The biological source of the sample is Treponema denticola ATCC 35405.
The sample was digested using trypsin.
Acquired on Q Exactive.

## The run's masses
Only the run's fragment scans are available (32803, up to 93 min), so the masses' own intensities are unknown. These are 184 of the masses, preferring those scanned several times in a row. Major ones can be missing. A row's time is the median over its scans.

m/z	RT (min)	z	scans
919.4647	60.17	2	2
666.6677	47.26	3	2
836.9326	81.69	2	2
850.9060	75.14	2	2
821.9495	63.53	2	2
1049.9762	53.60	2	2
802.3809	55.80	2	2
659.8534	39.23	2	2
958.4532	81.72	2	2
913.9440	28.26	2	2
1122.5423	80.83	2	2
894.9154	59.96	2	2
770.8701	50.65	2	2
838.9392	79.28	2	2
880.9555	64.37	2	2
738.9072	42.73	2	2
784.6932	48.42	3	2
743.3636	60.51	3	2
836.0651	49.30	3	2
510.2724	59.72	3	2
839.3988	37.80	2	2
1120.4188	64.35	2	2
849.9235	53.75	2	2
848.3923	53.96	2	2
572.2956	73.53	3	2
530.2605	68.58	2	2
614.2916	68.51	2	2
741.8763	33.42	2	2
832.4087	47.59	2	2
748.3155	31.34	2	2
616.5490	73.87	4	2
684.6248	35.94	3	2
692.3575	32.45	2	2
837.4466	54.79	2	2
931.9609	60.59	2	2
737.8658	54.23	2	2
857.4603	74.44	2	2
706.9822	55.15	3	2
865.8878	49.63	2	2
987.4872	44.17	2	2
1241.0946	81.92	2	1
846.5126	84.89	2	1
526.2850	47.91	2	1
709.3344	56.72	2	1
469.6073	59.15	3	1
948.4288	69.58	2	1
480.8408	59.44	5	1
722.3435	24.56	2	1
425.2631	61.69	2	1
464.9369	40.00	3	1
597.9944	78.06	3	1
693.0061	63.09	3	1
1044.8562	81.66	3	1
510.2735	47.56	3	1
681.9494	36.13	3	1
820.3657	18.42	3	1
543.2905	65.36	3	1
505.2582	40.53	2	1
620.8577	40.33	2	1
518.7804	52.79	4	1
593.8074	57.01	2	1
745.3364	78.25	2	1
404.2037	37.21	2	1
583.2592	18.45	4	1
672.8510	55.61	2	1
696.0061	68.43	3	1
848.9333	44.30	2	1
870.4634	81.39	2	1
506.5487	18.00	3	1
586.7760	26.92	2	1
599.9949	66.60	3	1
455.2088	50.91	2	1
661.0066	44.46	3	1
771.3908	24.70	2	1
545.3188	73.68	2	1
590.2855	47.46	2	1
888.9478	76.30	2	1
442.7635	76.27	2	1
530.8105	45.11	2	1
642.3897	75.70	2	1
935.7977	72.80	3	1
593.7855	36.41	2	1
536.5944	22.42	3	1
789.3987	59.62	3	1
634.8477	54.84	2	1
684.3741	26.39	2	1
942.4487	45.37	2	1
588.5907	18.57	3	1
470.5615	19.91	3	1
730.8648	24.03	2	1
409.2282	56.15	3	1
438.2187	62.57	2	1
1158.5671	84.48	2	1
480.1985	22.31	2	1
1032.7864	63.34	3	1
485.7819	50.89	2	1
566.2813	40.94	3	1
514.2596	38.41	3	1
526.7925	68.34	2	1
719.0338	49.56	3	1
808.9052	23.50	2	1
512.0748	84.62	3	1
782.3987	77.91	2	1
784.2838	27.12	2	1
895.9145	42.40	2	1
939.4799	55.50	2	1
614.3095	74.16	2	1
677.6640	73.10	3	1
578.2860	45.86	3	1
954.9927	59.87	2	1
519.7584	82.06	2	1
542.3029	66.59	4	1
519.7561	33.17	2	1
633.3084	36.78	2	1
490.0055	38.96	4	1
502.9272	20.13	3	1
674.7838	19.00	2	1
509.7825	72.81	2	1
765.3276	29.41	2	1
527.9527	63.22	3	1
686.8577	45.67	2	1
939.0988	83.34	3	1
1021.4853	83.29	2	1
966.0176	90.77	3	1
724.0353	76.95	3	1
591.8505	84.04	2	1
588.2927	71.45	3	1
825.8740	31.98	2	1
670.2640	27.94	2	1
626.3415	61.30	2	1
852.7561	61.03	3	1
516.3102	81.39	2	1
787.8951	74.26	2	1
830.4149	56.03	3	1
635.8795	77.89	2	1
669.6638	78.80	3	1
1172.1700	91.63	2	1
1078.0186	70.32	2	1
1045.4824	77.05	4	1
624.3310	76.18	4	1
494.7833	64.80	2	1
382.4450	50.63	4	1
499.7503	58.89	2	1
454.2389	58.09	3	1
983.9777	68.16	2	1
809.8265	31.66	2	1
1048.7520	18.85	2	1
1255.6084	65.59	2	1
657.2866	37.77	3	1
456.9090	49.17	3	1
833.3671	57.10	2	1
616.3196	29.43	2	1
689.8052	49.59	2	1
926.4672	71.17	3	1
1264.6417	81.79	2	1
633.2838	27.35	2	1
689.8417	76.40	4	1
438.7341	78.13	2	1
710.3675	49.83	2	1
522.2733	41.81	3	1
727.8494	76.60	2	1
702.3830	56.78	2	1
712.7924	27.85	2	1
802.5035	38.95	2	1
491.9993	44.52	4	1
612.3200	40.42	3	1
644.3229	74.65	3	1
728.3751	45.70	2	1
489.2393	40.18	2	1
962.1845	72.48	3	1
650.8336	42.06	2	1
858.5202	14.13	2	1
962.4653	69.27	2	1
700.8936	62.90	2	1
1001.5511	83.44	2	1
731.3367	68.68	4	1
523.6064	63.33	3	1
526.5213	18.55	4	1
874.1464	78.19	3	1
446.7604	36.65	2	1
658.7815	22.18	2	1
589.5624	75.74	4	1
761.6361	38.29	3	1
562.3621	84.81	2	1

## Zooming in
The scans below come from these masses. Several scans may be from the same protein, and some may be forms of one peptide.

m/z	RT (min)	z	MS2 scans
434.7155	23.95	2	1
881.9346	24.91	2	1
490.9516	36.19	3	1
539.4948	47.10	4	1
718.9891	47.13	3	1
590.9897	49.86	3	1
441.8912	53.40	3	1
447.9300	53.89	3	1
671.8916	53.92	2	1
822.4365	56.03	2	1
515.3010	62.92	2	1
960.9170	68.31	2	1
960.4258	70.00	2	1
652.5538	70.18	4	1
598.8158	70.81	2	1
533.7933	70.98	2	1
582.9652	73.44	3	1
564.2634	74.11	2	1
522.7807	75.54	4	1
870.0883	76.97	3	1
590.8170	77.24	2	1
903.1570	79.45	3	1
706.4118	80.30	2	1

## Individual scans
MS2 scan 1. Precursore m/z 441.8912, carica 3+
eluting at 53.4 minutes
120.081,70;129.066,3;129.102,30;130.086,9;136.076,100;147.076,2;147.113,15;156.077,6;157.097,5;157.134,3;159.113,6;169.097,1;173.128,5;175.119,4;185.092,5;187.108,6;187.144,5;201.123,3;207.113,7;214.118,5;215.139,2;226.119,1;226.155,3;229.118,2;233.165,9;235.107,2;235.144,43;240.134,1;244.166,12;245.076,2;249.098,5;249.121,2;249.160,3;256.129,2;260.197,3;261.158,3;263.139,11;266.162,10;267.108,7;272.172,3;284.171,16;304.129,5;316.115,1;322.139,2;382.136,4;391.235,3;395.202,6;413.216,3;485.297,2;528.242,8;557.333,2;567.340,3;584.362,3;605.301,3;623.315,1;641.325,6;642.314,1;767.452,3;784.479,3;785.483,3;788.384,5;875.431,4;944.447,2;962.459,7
Ions assigned:
136.08,imm. Y
120.08,imm. F
235.14,a2
129.10,y1-H2O
284.17,y2
147.11,y1
263.14,b2
266.16,y2-H2O
233.17,internal FL-CO
130.09,y1-NH3
528.24,y4
962.46,y8
267.11,internal EH
207.11,y3^2
395.20,y3-H2O
159.11,internal VS-CO
187.11,internal VS
641.33,y5
304.13,internal SSF-H2O
249.10,internal EH-H2O
875.43,y7
382.14,internal DEH
261.16,internal FL
201.12,internal LD-CO
413.22,y3
944.45,y8-H2O
235.11,internal SF
229.12,internal LD
322.14,internal SSF
245.08,internal DE
169.10,internal VS-H2O
623.32,y5-H2O
Plausible peptides: {"VYVSSFLDEHK": "very strong, 99%"}
Protein: Ribosome-binding factor A (rbfA, Q73NP7)

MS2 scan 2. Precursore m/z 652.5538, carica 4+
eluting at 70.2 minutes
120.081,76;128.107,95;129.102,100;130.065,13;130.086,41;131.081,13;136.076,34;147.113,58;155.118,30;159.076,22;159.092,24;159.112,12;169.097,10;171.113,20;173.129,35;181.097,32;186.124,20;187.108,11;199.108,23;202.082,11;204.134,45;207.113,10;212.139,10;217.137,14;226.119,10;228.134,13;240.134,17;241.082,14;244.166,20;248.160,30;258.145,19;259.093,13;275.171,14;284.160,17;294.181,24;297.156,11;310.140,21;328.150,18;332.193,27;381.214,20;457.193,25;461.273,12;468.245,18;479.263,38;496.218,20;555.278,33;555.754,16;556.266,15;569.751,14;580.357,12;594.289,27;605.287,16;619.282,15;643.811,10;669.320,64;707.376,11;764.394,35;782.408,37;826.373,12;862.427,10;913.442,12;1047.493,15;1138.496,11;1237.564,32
Ions assigned:
129.10,y1-H2O
120.08,imm. F
669.32,y6
147.11,y1
130.09,y1-NH3
782.41,y7
764.39,y7-H2O
136.08,imm. Y
555.28,y5
1237.56,b10
457.19,internal PTEE
294.18,y2
159.08,a2
310.14,internal PTE-H2O
381.21,y3
496.22,b8^2
468.25,y4
328.15,internal PTE
619.28,b10^2
569.75,b9^2
913.44,y8
1138.50,b9
297.16,b3-H2O
Plausible peptides: {"ADKYFDHNFVPTEEMLNSSSFK with an M+1 precursor": "very strong, 99%"}
Protein: Lipoprotein, putative (TDE_1110, Q73NP2)

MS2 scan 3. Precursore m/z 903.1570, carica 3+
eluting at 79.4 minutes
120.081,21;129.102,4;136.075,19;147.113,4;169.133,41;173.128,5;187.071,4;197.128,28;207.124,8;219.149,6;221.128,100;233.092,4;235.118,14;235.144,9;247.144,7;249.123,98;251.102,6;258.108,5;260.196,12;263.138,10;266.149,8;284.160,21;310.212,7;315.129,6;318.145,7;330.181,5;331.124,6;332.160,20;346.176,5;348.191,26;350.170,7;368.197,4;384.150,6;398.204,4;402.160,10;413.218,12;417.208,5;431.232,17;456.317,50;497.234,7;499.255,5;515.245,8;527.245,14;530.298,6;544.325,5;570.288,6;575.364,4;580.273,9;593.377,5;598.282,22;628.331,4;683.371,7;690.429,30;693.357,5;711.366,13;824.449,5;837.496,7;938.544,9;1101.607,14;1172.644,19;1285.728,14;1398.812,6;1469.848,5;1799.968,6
Ions assigned:
221.13,a2
249.12,b2
456.32,y4
169.13,internal PV-CO
690.43,y6
197.13,internal PV
348.19,b3
598.28,b5
284.16,internal PVS
120.08,imm. F
332.16,internal VYS-H2O
136.08,imm. Y
1172.64,y10
235.12,internal PH
527.25,internal PVSGGE
1285.73,y11
1101.61,y9
711.37,b6
260.20,y2
263.14,internal VY
235.14,internal VY-CO
938.54,y8
580.27,b5-H2O
207.12,internal PH-CO
266.15,internal PVS-H2O
837.50,y7
310.21,internal IPV
350.17,internal VYS
247.14,internal FV
683.37,a6
1799.97,y17
570.29,a5
251.10,internal YS
1398.81,y12
315.13,internal GGEA
219.15,internal FV-CO
331.12,internal SGGE
346.18,internal TFP
544.33,internal PHPVL
1469.85,y13
330.18,b3-H2O
693.36,b6-H2O
258.11,internal GEA
593.38,y5
147.11,y1
129.10,y1-H2O
398.20,internal PVSGG
233.09,internal YS-H2O
187.07,internal GE
Plausible peptides: {"TFVYSIPVSGGEALLAYTFPHPVLK with an M+1 precursor": "very strong, 99%"}
Protein: Peptidase S9 prolyl oligopeptidase catalytic domain-containing protein (TDE_0100, Q73RI8)

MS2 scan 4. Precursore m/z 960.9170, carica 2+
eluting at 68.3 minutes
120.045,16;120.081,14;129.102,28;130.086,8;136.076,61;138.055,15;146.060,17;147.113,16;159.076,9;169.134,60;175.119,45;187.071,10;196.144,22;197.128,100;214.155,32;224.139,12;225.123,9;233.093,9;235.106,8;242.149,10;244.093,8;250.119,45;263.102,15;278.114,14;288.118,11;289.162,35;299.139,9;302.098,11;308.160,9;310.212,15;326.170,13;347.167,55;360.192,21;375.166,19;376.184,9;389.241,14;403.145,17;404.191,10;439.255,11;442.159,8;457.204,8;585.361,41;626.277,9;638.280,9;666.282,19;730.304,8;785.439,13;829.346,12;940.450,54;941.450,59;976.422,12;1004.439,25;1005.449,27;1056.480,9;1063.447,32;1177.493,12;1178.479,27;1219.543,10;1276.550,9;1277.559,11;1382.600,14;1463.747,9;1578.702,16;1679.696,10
Ions assigned:
136.08,imm. Y
347.17,y3
175.12,y1
1063.45,y9
214.16,a2
1178.48,y10
666.28,y6
403.15,internal TGED
120.08,imm. F
326.17,b3-NH3
829.35,y7
976.42,y8
224.14,b2-H2O
288.12,internal TGE
1277.56,y11
302.10,internal GED
242.15,b2
1679.70,y15
626.28,b6-H2O
225.12,b2-NH3
Plausible peptides: {"QLTGEDVN(deam)SFYGFDGDR": "strong, 95%"}
Protein: Peptidase S9 prolyl oligopeptidase catalytic domain-containing protein (TDE_0100, Q73RI8)

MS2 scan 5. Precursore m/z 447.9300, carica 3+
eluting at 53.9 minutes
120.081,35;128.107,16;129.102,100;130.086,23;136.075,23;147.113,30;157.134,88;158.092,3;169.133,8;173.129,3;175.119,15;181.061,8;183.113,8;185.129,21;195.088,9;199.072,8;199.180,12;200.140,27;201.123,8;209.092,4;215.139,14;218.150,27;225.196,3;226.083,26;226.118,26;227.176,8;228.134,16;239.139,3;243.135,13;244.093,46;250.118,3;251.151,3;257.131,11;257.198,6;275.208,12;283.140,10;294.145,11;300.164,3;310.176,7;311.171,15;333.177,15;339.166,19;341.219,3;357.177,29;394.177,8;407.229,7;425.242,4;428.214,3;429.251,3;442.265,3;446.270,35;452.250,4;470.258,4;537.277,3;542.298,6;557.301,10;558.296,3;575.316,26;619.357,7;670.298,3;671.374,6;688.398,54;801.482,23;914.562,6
Ions assigned:
129.10,y1-H2O
157.13,a2
688.40,y6
446.27,y4
147.11,y1
357.18,internal LEN
575.32,y5
801.48,y7
130.09,y1-NH3
185.13,b2
339.17,internal LEN-H2O
275.21,y2
557.30,y5-H2O
257.20,y2-H2O
671.37,y6-NH3
914.56,y8
470.26,internal LENL
341.22,internal NLI
428.21,b4
Plausible peptides: {"ALENLILEGNKK": "very strong, 99%"}
Protein: Lipoprotein, putative (TDE_1110, Q73NP2)

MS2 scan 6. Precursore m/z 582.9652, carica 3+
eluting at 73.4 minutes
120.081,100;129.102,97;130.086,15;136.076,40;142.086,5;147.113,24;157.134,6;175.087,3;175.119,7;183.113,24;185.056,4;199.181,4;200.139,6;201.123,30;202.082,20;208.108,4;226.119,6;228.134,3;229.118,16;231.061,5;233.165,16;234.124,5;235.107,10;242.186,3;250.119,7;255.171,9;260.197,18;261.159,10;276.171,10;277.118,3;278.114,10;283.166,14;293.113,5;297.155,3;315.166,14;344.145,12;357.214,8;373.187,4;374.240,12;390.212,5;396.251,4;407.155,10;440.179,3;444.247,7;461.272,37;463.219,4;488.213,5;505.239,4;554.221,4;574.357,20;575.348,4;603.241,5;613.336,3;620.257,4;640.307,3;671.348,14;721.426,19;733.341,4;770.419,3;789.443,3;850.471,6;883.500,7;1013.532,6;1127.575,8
Ions assigned:
120.08,imm. F
129.10,y1-H2O
136.08,imm. Y
461.27,y4
201.12,a2
147.11,y1
202.08,internal SN
574.36,y5
721.43,y6
260.20,y2
233.17,internal FL-CO
229.12,b2
130.09,y1-NH3
315.17,internal LSN
344.15,b3
374.24,y3
278.11,internal NY
261.16,internal FL
407.16,internal NYE
276.17,internal FK
1127.58,y9
357.21,y3-NH3
250.12,internal NY-CO
444.25,y4-NH3
200.14,internal NL-CO
850.47,y7
1013.53,y8
231.06,internal DD
293.11,internal YE
390.21,internal FKN
505.24,internal DFKN
554.22,internal NYEF
228.13,internal NL
297.16,internal LSN-H2O
277.12,internal EF
440.18,internal YEF
242.19,y2-H2O
Plausible peptides: {"LDDFKNYEFLSNLK with an M+1 precursor": "very strong, 99%"}
Protein: Peptidase S9 prolyl oligopeptidase catalytic domain-containing protein (TDE_0100, Q73RI8)

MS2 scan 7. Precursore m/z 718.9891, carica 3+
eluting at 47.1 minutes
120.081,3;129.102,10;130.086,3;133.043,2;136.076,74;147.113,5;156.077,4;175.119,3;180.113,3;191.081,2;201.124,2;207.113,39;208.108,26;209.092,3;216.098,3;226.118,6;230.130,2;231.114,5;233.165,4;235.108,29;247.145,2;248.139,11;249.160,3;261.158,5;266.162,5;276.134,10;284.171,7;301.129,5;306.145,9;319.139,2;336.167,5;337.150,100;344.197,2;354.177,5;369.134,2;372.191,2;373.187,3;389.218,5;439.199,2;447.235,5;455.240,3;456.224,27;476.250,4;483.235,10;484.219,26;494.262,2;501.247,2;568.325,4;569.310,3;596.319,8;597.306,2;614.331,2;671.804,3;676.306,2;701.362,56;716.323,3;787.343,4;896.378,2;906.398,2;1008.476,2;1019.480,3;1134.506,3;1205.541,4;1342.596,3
Ions assigned:
136.08,imm. Y
207.11,a2
235.11,b2
129.10,y1-H2O
306.15,b3
284.17,y2
147.11,y1
447.24,y3
266.16,y2-H2O
1205.54,y10
787.34,y13^2
1134.51,y9
671.80,y11^2
130.09,y1-NH3
1019.48,y8
1342.60,y11
369.13,internal C(cam)AH
906.40,y7
133.04,imm. C(cam)
676.31,y5
Plausible peptides: {"YAAYIC(cam)AHADLTENDYHK": "very strong, 99%"}
Protein: Peptidase S9 prolyl oligopeptidase catalytic domain-containing protein (TDE_0100, Q73RI8)

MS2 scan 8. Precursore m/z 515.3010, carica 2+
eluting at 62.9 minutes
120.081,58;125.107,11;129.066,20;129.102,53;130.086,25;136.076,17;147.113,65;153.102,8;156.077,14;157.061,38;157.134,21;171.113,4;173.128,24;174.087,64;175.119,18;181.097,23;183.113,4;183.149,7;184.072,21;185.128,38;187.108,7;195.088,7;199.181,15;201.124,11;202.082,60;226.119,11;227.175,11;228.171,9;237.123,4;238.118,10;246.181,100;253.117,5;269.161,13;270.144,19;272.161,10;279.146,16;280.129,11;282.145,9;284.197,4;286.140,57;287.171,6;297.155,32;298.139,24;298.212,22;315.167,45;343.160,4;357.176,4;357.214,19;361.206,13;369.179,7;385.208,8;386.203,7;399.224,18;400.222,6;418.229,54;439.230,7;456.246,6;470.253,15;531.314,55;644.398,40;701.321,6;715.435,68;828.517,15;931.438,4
Ions assigned:
246.18,y2
715.44,y7
147.11,y1
174.09,a2
202.08,b2
286.14,internal LGD
531.31,y5
418.23,y4
129.10,y1-H2O
315.17,b3
644.40,y6
185.13,internal LA
297.16,b3-H2O
130.09,y1-NH3
298.14,b3-NH3
173.13,internal SL-CO
298.21,internal LAL
157.13,internal LA-CO
184.07,b2-H2O
399.22,internal LLGD
199.18,internal LL-CO
828.52,y8
361.21,y3
201.12,internal SL
227.18,internal LL
272.16,internal SLA
228.17,y2-H2O
385.21,internal LGDV
386.20,b4
369.18,b4-NH3
400.22,y4-H2O
287.17,a3
171.11,internal LG
284.20,internal LLG
183.11,internal SL-H2O
Plausible peptides: {"NSLALLGDVK": "very strong, 99%"}
Protein: Lipoprotein, putative (TDE_1110, Q73NP2)

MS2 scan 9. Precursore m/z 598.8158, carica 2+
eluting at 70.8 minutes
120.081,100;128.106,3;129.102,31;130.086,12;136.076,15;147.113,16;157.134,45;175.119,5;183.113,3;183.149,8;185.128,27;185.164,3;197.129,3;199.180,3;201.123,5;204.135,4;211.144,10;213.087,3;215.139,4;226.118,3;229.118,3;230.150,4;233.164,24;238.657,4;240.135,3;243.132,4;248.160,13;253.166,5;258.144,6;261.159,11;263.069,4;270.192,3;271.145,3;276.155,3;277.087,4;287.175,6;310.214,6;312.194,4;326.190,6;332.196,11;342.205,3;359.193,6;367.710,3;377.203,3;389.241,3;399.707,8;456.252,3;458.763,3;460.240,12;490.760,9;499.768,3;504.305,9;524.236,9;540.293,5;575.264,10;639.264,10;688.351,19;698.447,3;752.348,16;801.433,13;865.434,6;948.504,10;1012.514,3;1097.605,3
Ions assigned:
120.08,imm. F
157.13,a2
129.10,y1-H2O
185.13,b2
233.16,internal LF-CO
688.35,y6-CH4SO
752.35,y6
147.11,y1
248.16,y2
801.43,y7-CH4SO
130.09,y1-NH3
460.24,y4-CH4SO
261.16,internal LF
332.20,b3
575.26,y5-CH4SO
639.26,y5
948.50,y8-CH4SO
524.24,y4
359.19,y3-H2O
865.43,y7
201.12,internal LD-CO
263.07,internal DM(ox)
277.09,internal M(ox)E
230.15,y2-H2O
342.21,internal LLD
229.12,internal LD
377.20,y3
Plausible peptides: {"ALFLLDM(ox)ETK": "very strong, 99%"}
Protein: Peptidase S9 prolyl oligopeptidase catalytic domain-containing protein (TDE_0100, Q73RI8)

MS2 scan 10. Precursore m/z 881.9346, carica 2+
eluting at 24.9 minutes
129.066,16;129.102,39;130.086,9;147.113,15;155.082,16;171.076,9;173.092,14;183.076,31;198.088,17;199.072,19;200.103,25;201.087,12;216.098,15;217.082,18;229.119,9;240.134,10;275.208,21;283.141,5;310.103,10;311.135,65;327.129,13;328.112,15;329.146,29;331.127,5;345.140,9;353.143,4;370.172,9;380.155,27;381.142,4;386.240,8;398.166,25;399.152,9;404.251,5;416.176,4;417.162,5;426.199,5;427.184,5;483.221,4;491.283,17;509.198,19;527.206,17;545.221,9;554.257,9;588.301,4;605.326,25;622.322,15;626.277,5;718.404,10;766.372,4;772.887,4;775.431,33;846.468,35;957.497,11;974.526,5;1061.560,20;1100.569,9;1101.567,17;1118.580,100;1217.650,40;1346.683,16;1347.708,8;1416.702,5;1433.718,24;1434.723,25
Ions assigned:
1118.58,y11
311.14,b3-H2O
1217.65,y12
129.10,y1-H2O
846.47,y8
775.43,y7
183.08,b2-H2O
329.15,b3
200.10,internal AQ
605.33,y5
398.17,b4-H2O
1434.72,y14 M+1
1433.72,y14
275.21,y2
1061.56,y10
199.07,internal SE-H2O
217.08,internal SE
198.09,internal QS-H2O
527.21,b5-H2O
1101.57,y11-H2O M+1
491.28,y4
129.07,internal AG
1346.68,y13
147.11,y1
216.10,internal QS
173.09,a2
327.13,internal QSE-H2O
201.09,b2
957.50,y9-NH3
718.40,y6
545.22,b5
130.09,y1-NH3
229.12,internal EV
345.14,internal QSE
1100.57,y11-H2O
399.15,b4-NH3
386.24,y3-H2O
404.25,y3
974.53,y9
626.28,b6-H2O
331.13,internal NSE
1416.70,y14-NH3
416.18,b4
772.89,y15-NH3^2
588.30,y5-NH3
Plausible peptides: {"EAQSEVGSQAGLNSEKK with an M+1 precursor": "very strong, 99%"}
Protein: Lipoprotein, putative (TDE_1110, Q73NP2)

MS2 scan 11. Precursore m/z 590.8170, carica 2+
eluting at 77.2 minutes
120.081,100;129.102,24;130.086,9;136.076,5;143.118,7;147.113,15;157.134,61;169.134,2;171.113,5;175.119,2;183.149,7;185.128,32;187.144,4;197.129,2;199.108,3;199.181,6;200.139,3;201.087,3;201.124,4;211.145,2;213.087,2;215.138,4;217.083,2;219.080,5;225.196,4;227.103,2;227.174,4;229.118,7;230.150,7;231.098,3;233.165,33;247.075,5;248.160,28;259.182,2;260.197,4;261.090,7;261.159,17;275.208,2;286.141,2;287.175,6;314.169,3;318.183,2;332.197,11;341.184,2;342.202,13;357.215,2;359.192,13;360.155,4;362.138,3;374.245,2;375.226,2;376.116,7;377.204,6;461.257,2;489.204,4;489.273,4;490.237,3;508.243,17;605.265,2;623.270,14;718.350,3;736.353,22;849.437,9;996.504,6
Relative to scan 9, the neutral mass is about 16.00 Da lighter. Recurring here: that scan's b2, b3, y1, y2 and y3. Shifted by that mass: scan 9's y4 to 508.24, y5 to 623.27, y6 to 736.35, y7 to 849.44.
Ions assigned:
120.08,imm. F
157.13,a2
233.17,internal LF-CO
185.13,b2
248.16,y2
129.10,y1-H2O
736.35,y6
261.16,internal LF
508.24,y4
147.11,y1
623.27,y5
342.20,internal LLD
359.19,y3-H2O
332.20,b3
849.44,y7
130.09,y1-NH3
229.12,internal LD
261.09,internal ME
376.12,internal DME
230.15,y2-H2O
377.20,y3
199.18,internal LL-CO
996.50,y8
219.08,internal DM-CO
247.08,internal DM
489.20,internal LDME
227.17,internal LL
201.12,internal LD-CO
489.27,internal FLLD
362.14,internal MET
231.10,internal ET
490.24,y4-H2O
718.35,y6-H2O
605.27,y5-H2O
213.09,internal ET-H2O
374.25,internal LFL
Plausible peptides: {"ALFLLDMETK": "very strong, 99%"}
Protein: Peptidase S9 prolyl oligopeptidase catalytic domain-containing protein (TDE_0100, Q73RI8)

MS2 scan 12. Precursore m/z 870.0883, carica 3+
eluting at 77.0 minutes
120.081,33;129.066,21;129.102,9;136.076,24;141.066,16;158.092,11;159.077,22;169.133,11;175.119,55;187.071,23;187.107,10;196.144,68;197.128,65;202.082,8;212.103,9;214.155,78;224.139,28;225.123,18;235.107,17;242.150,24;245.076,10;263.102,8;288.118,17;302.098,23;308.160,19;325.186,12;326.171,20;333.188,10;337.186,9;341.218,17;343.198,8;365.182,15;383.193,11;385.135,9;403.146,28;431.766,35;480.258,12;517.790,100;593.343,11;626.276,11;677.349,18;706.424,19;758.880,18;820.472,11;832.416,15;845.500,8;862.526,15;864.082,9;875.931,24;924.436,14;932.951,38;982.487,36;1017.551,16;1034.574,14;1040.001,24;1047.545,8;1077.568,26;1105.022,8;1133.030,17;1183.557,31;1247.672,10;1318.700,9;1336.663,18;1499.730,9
Ions assigned:
517.79,y9^2
214.16,a2
175.12,y1
932.95,y16^2
982.49,y17^2
431.77,y7^2
120.08,imm. F
1183.56,y21^2
403.15,internal TGED
224.14,b2-H2O
875.93,y15^2
136.08,imm. Y
1040.00,y18^2
242.15,b2
187.07,internal GE
302.10,internal GED
159.08,internal TG
326.17,b3-NH3
706.42,y6
225.12,b2-NH3
758.88,y13^2
677.35,y12^2
1336.66,y12-NH3
288.12,internal TGE
1133.03,y20^2
235.11,internal SF
141.07,internal TG-H2O
1017.55,y9-NH3
832.42,y14^2
862.53,y7
924.44,y16-NH3^2
1034.57,y9
325.19,b3-H2O
480.26,y4
593.34,y5
383.19,b4-NH3
626.28,b6-H2O
158.09,y1-NH3
333.19,y3
245.08,internal ED
1499.73,y13-NH3
864.08,p-NH3^3
845.50,y7-NH3
202.08,internal NS
263.10,internal FD
343.20,b3
Plausible peptides: {"QLTGEDVNSFYGFDGDRLLFSAR with an M+1 precursor": "very strong, 99%"}
Protein: Peptidase S9 prolyl oligopeptidase catalytic domain-containing protein (TDE_0100, Q73RI8)

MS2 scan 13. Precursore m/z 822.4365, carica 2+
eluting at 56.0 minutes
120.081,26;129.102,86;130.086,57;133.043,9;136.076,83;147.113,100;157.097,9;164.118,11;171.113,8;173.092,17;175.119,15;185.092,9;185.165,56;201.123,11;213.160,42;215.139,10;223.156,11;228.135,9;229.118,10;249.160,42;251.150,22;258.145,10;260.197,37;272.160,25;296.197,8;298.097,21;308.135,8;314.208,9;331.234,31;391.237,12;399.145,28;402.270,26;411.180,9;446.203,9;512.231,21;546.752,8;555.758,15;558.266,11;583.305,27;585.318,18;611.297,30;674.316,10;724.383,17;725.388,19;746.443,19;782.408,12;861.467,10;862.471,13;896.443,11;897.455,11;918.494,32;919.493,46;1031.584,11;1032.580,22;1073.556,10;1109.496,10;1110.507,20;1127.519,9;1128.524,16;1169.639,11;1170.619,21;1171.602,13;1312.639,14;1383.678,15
Ions assigned: none made
Plausible peptides: not identified

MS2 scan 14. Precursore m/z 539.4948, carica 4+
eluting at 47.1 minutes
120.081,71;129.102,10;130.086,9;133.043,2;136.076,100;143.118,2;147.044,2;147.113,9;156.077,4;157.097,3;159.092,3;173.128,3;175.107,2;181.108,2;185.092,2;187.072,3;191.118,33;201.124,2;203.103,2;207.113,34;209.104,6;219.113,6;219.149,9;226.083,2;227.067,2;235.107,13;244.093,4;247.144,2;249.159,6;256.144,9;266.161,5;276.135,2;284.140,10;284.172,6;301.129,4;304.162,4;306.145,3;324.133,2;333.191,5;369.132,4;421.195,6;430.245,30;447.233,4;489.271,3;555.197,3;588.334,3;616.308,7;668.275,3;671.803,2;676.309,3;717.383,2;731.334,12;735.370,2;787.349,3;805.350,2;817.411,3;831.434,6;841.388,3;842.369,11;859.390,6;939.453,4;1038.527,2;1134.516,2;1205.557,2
Same neutral mass as scan 7, in a different charge state and at about the same time. Recurring here: that scan's y1, y2, y3, y5, y9, y10, y11^2 and y13^2.
Ions assigned:
136.08,imm. Y
207.11,a2
235.11,b2
731.33,b13-H2O^2
129.10,y1-H2O
147.11,y1
130.09,y1-NH3
284.17,y2
266.16,y2-H2O
369.13,internal C(cam)AH
447.23,y3
306.15,b3
676.31,y5
787.35,y13^2
1205.56,y10
133.04,imm. C(cam)
324.13,internal HAD
1134.52,y9
671.80,y11^2
805.35,y6
Plausible peptides: {"YAAYIC(cam)AHADLTENDYHK": "very strong, 99%"}
Protein: Peptidase S9 prolyl oligopeptidase catalytic domain-containing protein (TDE_0100, Q73RI8)

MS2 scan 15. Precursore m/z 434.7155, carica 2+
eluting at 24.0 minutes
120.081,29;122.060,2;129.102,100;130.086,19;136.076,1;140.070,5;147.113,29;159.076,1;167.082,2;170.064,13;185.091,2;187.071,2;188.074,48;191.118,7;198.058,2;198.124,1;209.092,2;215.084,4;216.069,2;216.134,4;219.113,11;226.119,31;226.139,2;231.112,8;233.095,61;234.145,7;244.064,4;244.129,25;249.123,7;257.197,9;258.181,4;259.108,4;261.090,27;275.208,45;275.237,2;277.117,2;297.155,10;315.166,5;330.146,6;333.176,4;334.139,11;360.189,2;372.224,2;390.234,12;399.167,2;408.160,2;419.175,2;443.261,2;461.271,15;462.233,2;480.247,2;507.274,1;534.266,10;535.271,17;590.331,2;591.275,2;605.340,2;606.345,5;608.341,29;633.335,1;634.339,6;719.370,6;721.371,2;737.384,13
Ions assigned:
129.10,y1-H2O
233.10,a2
275.21,y2
608.34,y5
147.11,y1
120.08,imm. F
261.09,b2
244.13,internal DK
130.09,y1-NH3
461.27,y4
737.38,y6
390.23,y3
334.14,internal FAD
219.11,internal FA
257.20,y2-H2O
249.12,internal EF-CO
191.12,internal FA-CO
719.37,y6-H2O
315.17,internal ADK
259.11,internal EF-H2O
216.13,internal DK-CO
258.18,y2-NH3
408.16,b3
590.33,y5-H2O
462.23,internal FADK
187.07,internal AD
443.26,y4-H2O
372.22,y3-H2O
277.12,internal EF
360.19,y6-H2O^2
159.08,internal AD-CO
Plausible peptides: {"MEFADKK": "very strong, 99%"}
Protein: Peptidase S9 prolyl oligopeptidase catalytic domain-containing protein (TDE_0100, Q73RI8)

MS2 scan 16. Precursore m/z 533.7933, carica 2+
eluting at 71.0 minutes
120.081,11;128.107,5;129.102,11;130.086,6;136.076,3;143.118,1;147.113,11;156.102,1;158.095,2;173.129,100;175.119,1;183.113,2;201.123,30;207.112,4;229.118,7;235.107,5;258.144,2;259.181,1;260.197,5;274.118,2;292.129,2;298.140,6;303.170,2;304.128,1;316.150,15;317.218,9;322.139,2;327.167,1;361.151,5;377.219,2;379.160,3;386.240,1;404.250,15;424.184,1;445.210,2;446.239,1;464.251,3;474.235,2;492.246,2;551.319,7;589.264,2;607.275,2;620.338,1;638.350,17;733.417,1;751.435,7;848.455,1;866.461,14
Ions assigned:
173.13,a2
201.12,b2
638.35,y6
316.15,b3
404.25,y4
866.46,y8
129.10,y1-H2O
120.08,imm. F
147.11,y1
317.22,y3
229.12,internal LD
751.44,y7
551.32,y5
298.14,b3-H2O
130.09,y1-NH3
235.11,internal SF
260.20,y2
207.11,internal SF-CO
379.16,internal SFSG
274.12,internal FSG-H2O
292.13,internal FSG
258.14,internal SGL
322.14,internal SFS
183.11,b2-H2O
386.24,y4-H2O
620.34,y6-H2O
848.46,y8-H2O
304.13,internal SFS-H2O
733.42,y7-H2O
Plausible peptides: {"SLDISFSGLK": "very strong, 99%"}
Protein: Lipoprotein, putative (TDE_1110, Q73NP2)

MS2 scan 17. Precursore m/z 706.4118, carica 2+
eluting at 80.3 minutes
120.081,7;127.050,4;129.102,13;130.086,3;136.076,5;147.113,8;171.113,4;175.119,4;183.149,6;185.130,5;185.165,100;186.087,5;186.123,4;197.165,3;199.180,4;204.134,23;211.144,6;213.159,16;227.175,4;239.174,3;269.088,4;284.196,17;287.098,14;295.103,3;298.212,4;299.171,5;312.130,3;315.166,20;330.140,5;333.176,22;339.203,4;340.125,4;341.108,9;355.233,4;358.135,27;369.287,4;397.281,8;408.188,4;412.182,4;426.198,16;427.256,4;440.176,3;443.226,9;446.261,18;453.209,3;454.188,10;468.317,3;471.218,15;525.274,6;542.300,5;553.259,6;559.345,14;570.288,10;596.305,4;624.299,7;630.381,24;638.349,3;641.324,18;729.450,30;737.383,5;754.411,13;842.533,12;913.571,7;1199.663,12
Ions assigned: none made
Plausible peptides: no peptide assigned

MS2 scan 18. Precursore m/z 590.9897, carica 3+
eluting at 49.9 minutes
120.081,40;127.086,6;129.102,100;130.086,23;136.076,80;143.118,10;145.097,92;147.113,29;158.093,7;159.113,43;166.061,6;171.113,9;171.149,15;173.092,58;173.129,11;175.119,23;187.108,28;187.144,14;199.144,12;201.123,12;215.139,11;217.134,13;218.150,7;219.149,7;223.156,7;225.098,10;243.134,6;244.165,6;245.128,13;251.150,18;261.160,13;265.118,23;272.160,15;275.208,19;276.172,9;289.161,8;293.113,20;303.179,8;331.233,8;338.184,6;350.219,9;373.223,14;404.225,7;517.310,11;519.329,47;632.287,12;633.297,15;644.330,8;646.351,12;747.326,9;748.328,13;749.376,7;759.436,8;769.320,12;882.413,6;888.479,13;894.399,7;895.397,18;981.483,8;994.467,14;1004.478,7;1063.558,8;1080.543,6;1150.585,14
Ions assigned:
129.10,y1-H2O
145.10,a2
173.09,b2
519.33,y4
120.08,imm. F
147.11,y1
130.09,y1-NH3
275.21,y2
272.16,b3
373.22,internal PFK
1150.59,y9
350.22,internal VLH
1063.56,y8
644.33,y10^2
749.38,y6
338.18,internal LHS
244.17,a3
Plausible peptides: {"TAVVLHSWKDDPFKK": "very strong, 99%"}
Protein: Peptidase S9 prolyl oligopeptidase catalytic domain-containing protein (TDE_0100, Q73RI8)

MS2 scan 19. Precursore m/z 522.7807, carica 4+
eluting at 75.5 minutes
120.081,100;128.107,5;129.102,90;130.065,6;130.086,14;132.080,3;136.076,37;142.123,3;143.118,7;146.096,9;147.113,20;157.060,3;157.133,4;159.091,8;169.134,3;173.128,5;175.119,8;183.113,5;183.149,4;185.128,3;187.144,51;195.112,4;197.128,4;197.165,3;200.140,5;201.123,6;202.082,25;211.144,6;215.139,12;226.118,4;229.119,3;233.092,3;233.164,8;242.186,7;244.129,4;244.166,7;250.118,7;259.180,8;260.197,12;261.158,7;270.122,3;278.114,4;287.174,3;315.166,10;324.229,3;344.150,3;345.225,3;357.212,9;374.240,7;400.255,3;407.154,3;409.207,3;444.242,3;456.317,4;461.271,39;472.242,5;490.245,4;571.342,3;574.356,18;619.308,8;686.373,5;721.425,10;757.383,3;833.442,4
Ions assigned:
120.08,imm. F
129.10,y1-H2O
187.14,a2
461.27,y4
136.08,imm. Y
202.08,internal SN
147.11,y1
574.36,y5
130.09,y1-NH3
260.20,y2
215.14,b2
315.17,internal LSN
721.43,y6
357.21,y3-NH3
233.16,internal FL-CO
261.16,internal FL
374.24,y3
250.12,internal NY-CO
242.19,y2-H2O
201.12,internal LS
183.11,internal LS-H2O
686.37,b6
472.24,internal KLDD
173.13,internal LS-CO
456.32,b4
197.13,b2-H2O
278.11,internal NY
833.44,b7
571.34,b5
444.24,y4-NH3
229.12,internal LD
407.15,internal NYE
Plausible peptides: {"TIKLDDFKNYEFLSNLK": "very strong, 99%"}
Protein: Peptidase S9 prolyl oligopeptidase catalytic domain-containing protein (TDE_0100, Q73RI8)

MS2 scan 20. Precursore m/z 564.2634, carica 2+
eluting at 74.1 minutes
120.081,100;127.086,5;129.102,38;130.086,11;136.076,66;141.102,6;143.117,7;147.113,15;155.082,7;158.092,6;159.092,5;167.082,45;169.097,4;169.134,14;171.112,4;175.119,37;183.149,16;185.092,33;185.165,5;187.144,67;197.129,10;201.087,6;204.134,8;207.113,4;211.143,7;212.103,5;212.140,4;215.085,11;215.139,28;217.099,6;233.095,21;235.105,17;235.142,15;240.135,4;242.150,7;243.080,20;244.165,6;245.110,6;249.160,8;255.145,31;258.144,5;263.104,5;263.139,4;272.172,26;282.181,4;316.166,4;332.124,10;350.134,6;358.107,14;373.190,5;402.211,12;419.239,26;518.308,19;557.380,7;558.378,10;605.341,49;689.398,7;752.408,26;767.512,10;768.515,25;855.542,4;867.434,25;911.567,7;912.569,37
Ions assigned:
120.08,imm. F
605.34,y5
175.12,y1
255.15,y2-NH3
419.24,y3
272.17,y2
752.41,y6
867.43,y7
233.10,a2
243.08,b2-H2O
518.31,y4
358.11,b3-H2O
402.21,y3-NH3
332.12,internal DFS-H2O
350.13,internal DFS
158.09,y1-NH3
Plausible peptides: {"EMDFSVFPR": "very strong, 99%"}
Protein: Lipoprotein, putative (TDE_1110, Q73NP2)

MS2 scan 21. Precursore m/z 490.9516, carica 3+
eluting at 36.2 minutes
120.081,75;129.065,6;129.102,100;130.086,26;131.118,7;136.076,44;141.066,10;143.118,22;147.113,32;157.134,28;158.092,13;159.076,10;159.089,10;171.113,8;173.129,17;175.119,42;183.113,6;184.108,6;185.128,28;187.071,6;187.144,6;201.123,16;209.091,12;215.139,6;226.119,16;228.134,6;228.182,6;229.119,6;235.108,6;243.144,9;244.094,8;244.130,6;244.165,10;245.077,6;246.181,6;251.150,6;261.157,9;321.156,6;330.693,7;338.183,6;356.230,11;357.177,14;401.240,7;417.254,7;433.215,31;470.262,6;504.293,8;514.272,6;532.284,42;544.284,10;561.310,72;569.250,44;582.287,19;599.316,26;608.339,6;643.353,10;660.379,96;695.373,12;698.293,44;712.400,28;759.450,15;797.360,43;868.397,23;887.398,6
Ions assigned:
129.10,y1-H2O
660.38,y6
561.31,y5
147.11,y1
712.40,b6
599.32,b5
130.09,y1-NH3
582.29,b5-NH3
226.12,b2-NH3
759.45,y7
357.18,internal IEN
695.37,b6-NH3
356.23,b3
643.35,y6-NH3
544.28,y5-NH3
243.14,b2
504.29,y4
330.69,y6^2
417.25,y3
470.26,internal IENL
244.13,internal VGS
Plausible peptides: {"NKIENLVVGSNRK": "very strong, 98%"}
Protein: Lipoprotein, putative (TDE_1110, Q73NP2)

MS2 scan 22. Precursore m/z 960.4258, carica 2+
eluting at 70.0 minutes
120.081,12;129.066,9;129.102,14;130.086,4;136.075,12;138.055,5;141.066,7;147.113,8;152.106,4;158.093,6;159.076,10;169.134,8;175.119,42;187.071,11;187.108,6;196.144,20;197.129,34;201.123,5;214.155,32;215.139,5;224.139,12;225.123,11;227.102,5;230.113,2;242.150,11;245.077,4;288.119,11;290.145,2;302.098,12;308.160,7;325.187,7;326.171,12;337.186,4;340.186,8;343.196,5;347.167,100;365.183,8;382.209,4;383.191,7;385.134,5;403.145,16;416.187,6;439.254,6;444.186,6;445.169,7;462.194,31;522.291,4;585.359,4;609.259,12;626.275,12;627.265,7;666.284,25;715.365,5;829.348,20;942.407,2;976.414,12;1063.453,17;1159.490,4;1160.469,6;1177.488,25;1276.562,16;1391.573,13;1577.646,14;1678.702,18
Relative to scan 4, the neutral mass is about 0.98 Da lighter. The peaks in common include scan 4's b2, y1, y3, y6, y7, y8 and y9. Shifted by that mass: scan 4's y10 to 1177.49, y11 to 1276.56, y15 to 1678.70.
Ions assigned:
347.17,y3
175.12,y1
197.13,internal LT-H2O
214.16,a2
462.19,y4
666.28,y6
1177.49,y10
829.35,y7
1678.70,y15
1063.45,y9
1276.56,y11
403.15,internal TGED
1577.65,y14
1391.57,y12
120.08,imm. F
326.17,b3-NH3
302.10,internal GED
976.41,y8
609.26,y5
626.28,b6-H2O
224.14,b2-H2O
136.08,imm. Y
288.12,internal TGE
187.07,internal GE
242.15,b2
225.12,b2-NH3
159.08,internal TG
627.27,b6-NH3
141.07,internal TG-H2O
383.19,b4-NH3
445.17,y4-NH3
325.19,b3-H2O
444.19,y4-H2O
1160.47,y10-NH3
158.09,y1-NH3
343.20,b3
215.14,internal LT
1159.49,y10-H2O
245.08,internal ED
382.21,b4-H2O
290.15,y2
Plausible peptides: {"QLTGEDVNSFYGFDGDR": "very strong, 99%"}
Protein: Peptidase S9 prolyl oligopeptidase catalytic domain-containing protein (TDE_0100, Q73RI8)

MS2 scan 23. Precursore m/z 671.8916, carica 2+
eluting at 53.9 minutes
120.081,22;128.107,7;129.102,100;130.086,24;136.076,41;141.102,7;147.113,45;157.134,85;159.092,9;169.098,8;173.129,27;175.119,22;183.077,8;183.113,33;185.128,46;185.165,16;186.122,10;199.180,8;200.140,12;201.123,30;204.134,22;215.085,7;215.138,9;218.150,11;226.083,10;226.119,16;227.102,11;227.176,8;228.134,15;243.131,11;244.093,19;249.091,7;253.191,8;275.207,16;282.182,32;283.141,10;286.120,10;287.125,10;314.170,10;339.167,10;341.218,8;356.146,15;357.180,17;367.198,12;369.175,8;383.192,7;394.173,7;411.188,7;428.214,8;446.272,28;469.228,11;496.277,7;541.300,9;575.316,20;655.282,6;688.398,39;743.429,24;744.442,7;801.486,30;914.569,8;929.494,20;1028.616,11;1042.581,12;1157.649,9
Ions assigned:
129.10,y1-H2O
157.13,a2
185.13,b2
147.11,y1
688.40,y6
801.49,y7
446.27,y4
130.09,y1-NH3
575.32,y5
357.18,internal LEN
275.21,y2
1028.62,y9
314.17,b3
339.17,internal LEN-H2O
541.30,b5
1157.65,y10
428.21,b4
341.22,internal NLI
914.57,y8
411.19,b4-NH3
Plausible peptides: {"ALENLILEGNKK with an M+1 precursor": "very strong, 99%"}
Protein: Lipoprotein, putative (TDE_1110, Q73NP2)

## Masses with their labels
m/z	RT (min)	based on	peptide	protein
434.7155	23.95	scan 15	MEFADKK	Peptidase S9 prolyl oligopeptidase catalytic domain-containing protein (Q73RI8)
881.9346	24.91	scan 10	EAQSEVGSQAGLNSEKK with an M+1 precursor	Lipoprotein, putative (Q73NP2)
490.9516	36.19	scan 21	NKIENLVVGSNRK	Lipoprotein, putative (Q73NP2)
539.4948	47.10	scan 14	YAAYIC(cam)AHADLTENDYHK	Peptidase S9 prolyl oligopeptidase catalytic domain-containing protein (Q73RI8)
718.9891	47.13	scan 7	YAAYIC(cam)AHADLTENDYHK	Peptidase S9 prolyl oligopeptidase catalytic domain-containing protein (Q73RI8)
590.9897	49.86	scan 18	TAVVLHSWKDDPFKK	Peptidase S9 prolyl oligopeptidase catalytic domain-containing protein (Q73RI8)
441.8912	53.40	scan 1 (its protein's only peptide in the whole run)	VYVSSFLDEHK	rbfA (rests on one peptide)
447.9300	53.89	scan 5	ALENLILEGNKK	Lipoprotein, putative (Q73NP2)
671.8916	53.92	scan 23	ALENLILEGNKK with an M+1 precursor	Lipoprotein, putative (Q73NP2)
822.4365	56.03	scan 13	not assigned	-
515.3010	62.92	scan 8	NSLALLGDVK	Lipoprotein, putative (Q73NP2)
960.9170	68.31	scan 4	QLTGEDVN(deam)SFYGFDGDR	Peptidase S9 prolyl oligopeptidase catalytic domain-containing protein (Q73RI8)
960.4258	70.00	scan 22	QLTGEDVNSFYGFDGDR	Peptidase S9 prolyl oligopeptidase catalytic domain-containing protein (Q73RI8)
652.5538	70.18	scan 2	ADKYFDHNFVPTEEMLNSSSFK with an M+1 precursor	Lipoprotein, putative (Q73NP2)
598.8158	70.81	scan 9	ALFLLDM(ox)ETK	Peptidase S9 prolyl oligopeptidase catalytic domain-containing protein (Q73RI8)
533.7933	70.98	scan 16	SLDISFSGLK	Lipoprotein, putative (Q73NP2)
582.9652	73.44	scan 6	LDDFKNYEFLSNLK with an M+1 precursor	Peptidase S9 prolyl oligopeptidase catalytic domain-containing protein (Q73RI8)
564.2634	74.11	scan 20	EMDFSVFPR	Lipoprotein, putative (Q73NP2)
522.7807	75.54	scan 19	TIKLDDFKNYEFLSNLK	Peptidase S9 prolyl oligopeptidase catalytic domain-containing protein (Q73RI8)
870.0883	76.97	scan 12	QLTGEDVNSFYGFDGDRLLFSAR with an M+1 precursor	Peptidase S9 prolyl oligopeptidase catalytic domain-containing protein (Q73RI8)
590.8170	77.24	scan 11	ALFLLDMETK	Peptidase S9 prolyl oligopeptidase catalytic domain-containing protein (Q73RI8)
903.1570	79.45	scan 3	TFVYSIPVSGGEALLAYTFPHPVLK with an M+1 precursor	Peptidase S9 prolyl oligopeptidase catalytic domain-containing protein (Q73RI8)
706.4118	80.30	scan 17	not assigned	-

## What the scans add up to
- Scans 2, 5, 8, 10, 16, 20, 21 and 23: 7 peptides of Lipoprotein, putative (TDE_1110, Q73NP2). These scans cover residues 34-50, 122-131, 154-163, 172-183, 207-215, 329-341 and 389-410 of its 439 residues.
- Scans 3, 4, 6, 7, 9, 11, 12, 14, 15, 18, 19 and 22: 9 peptides of Peptidase S9 prolyl oligopeptidase catalytic domain-containing protein (TDE_0100, Q73RI8). These scans cover residues 3-19, 26-53, 57-79 and 91-137 of its 656 residues.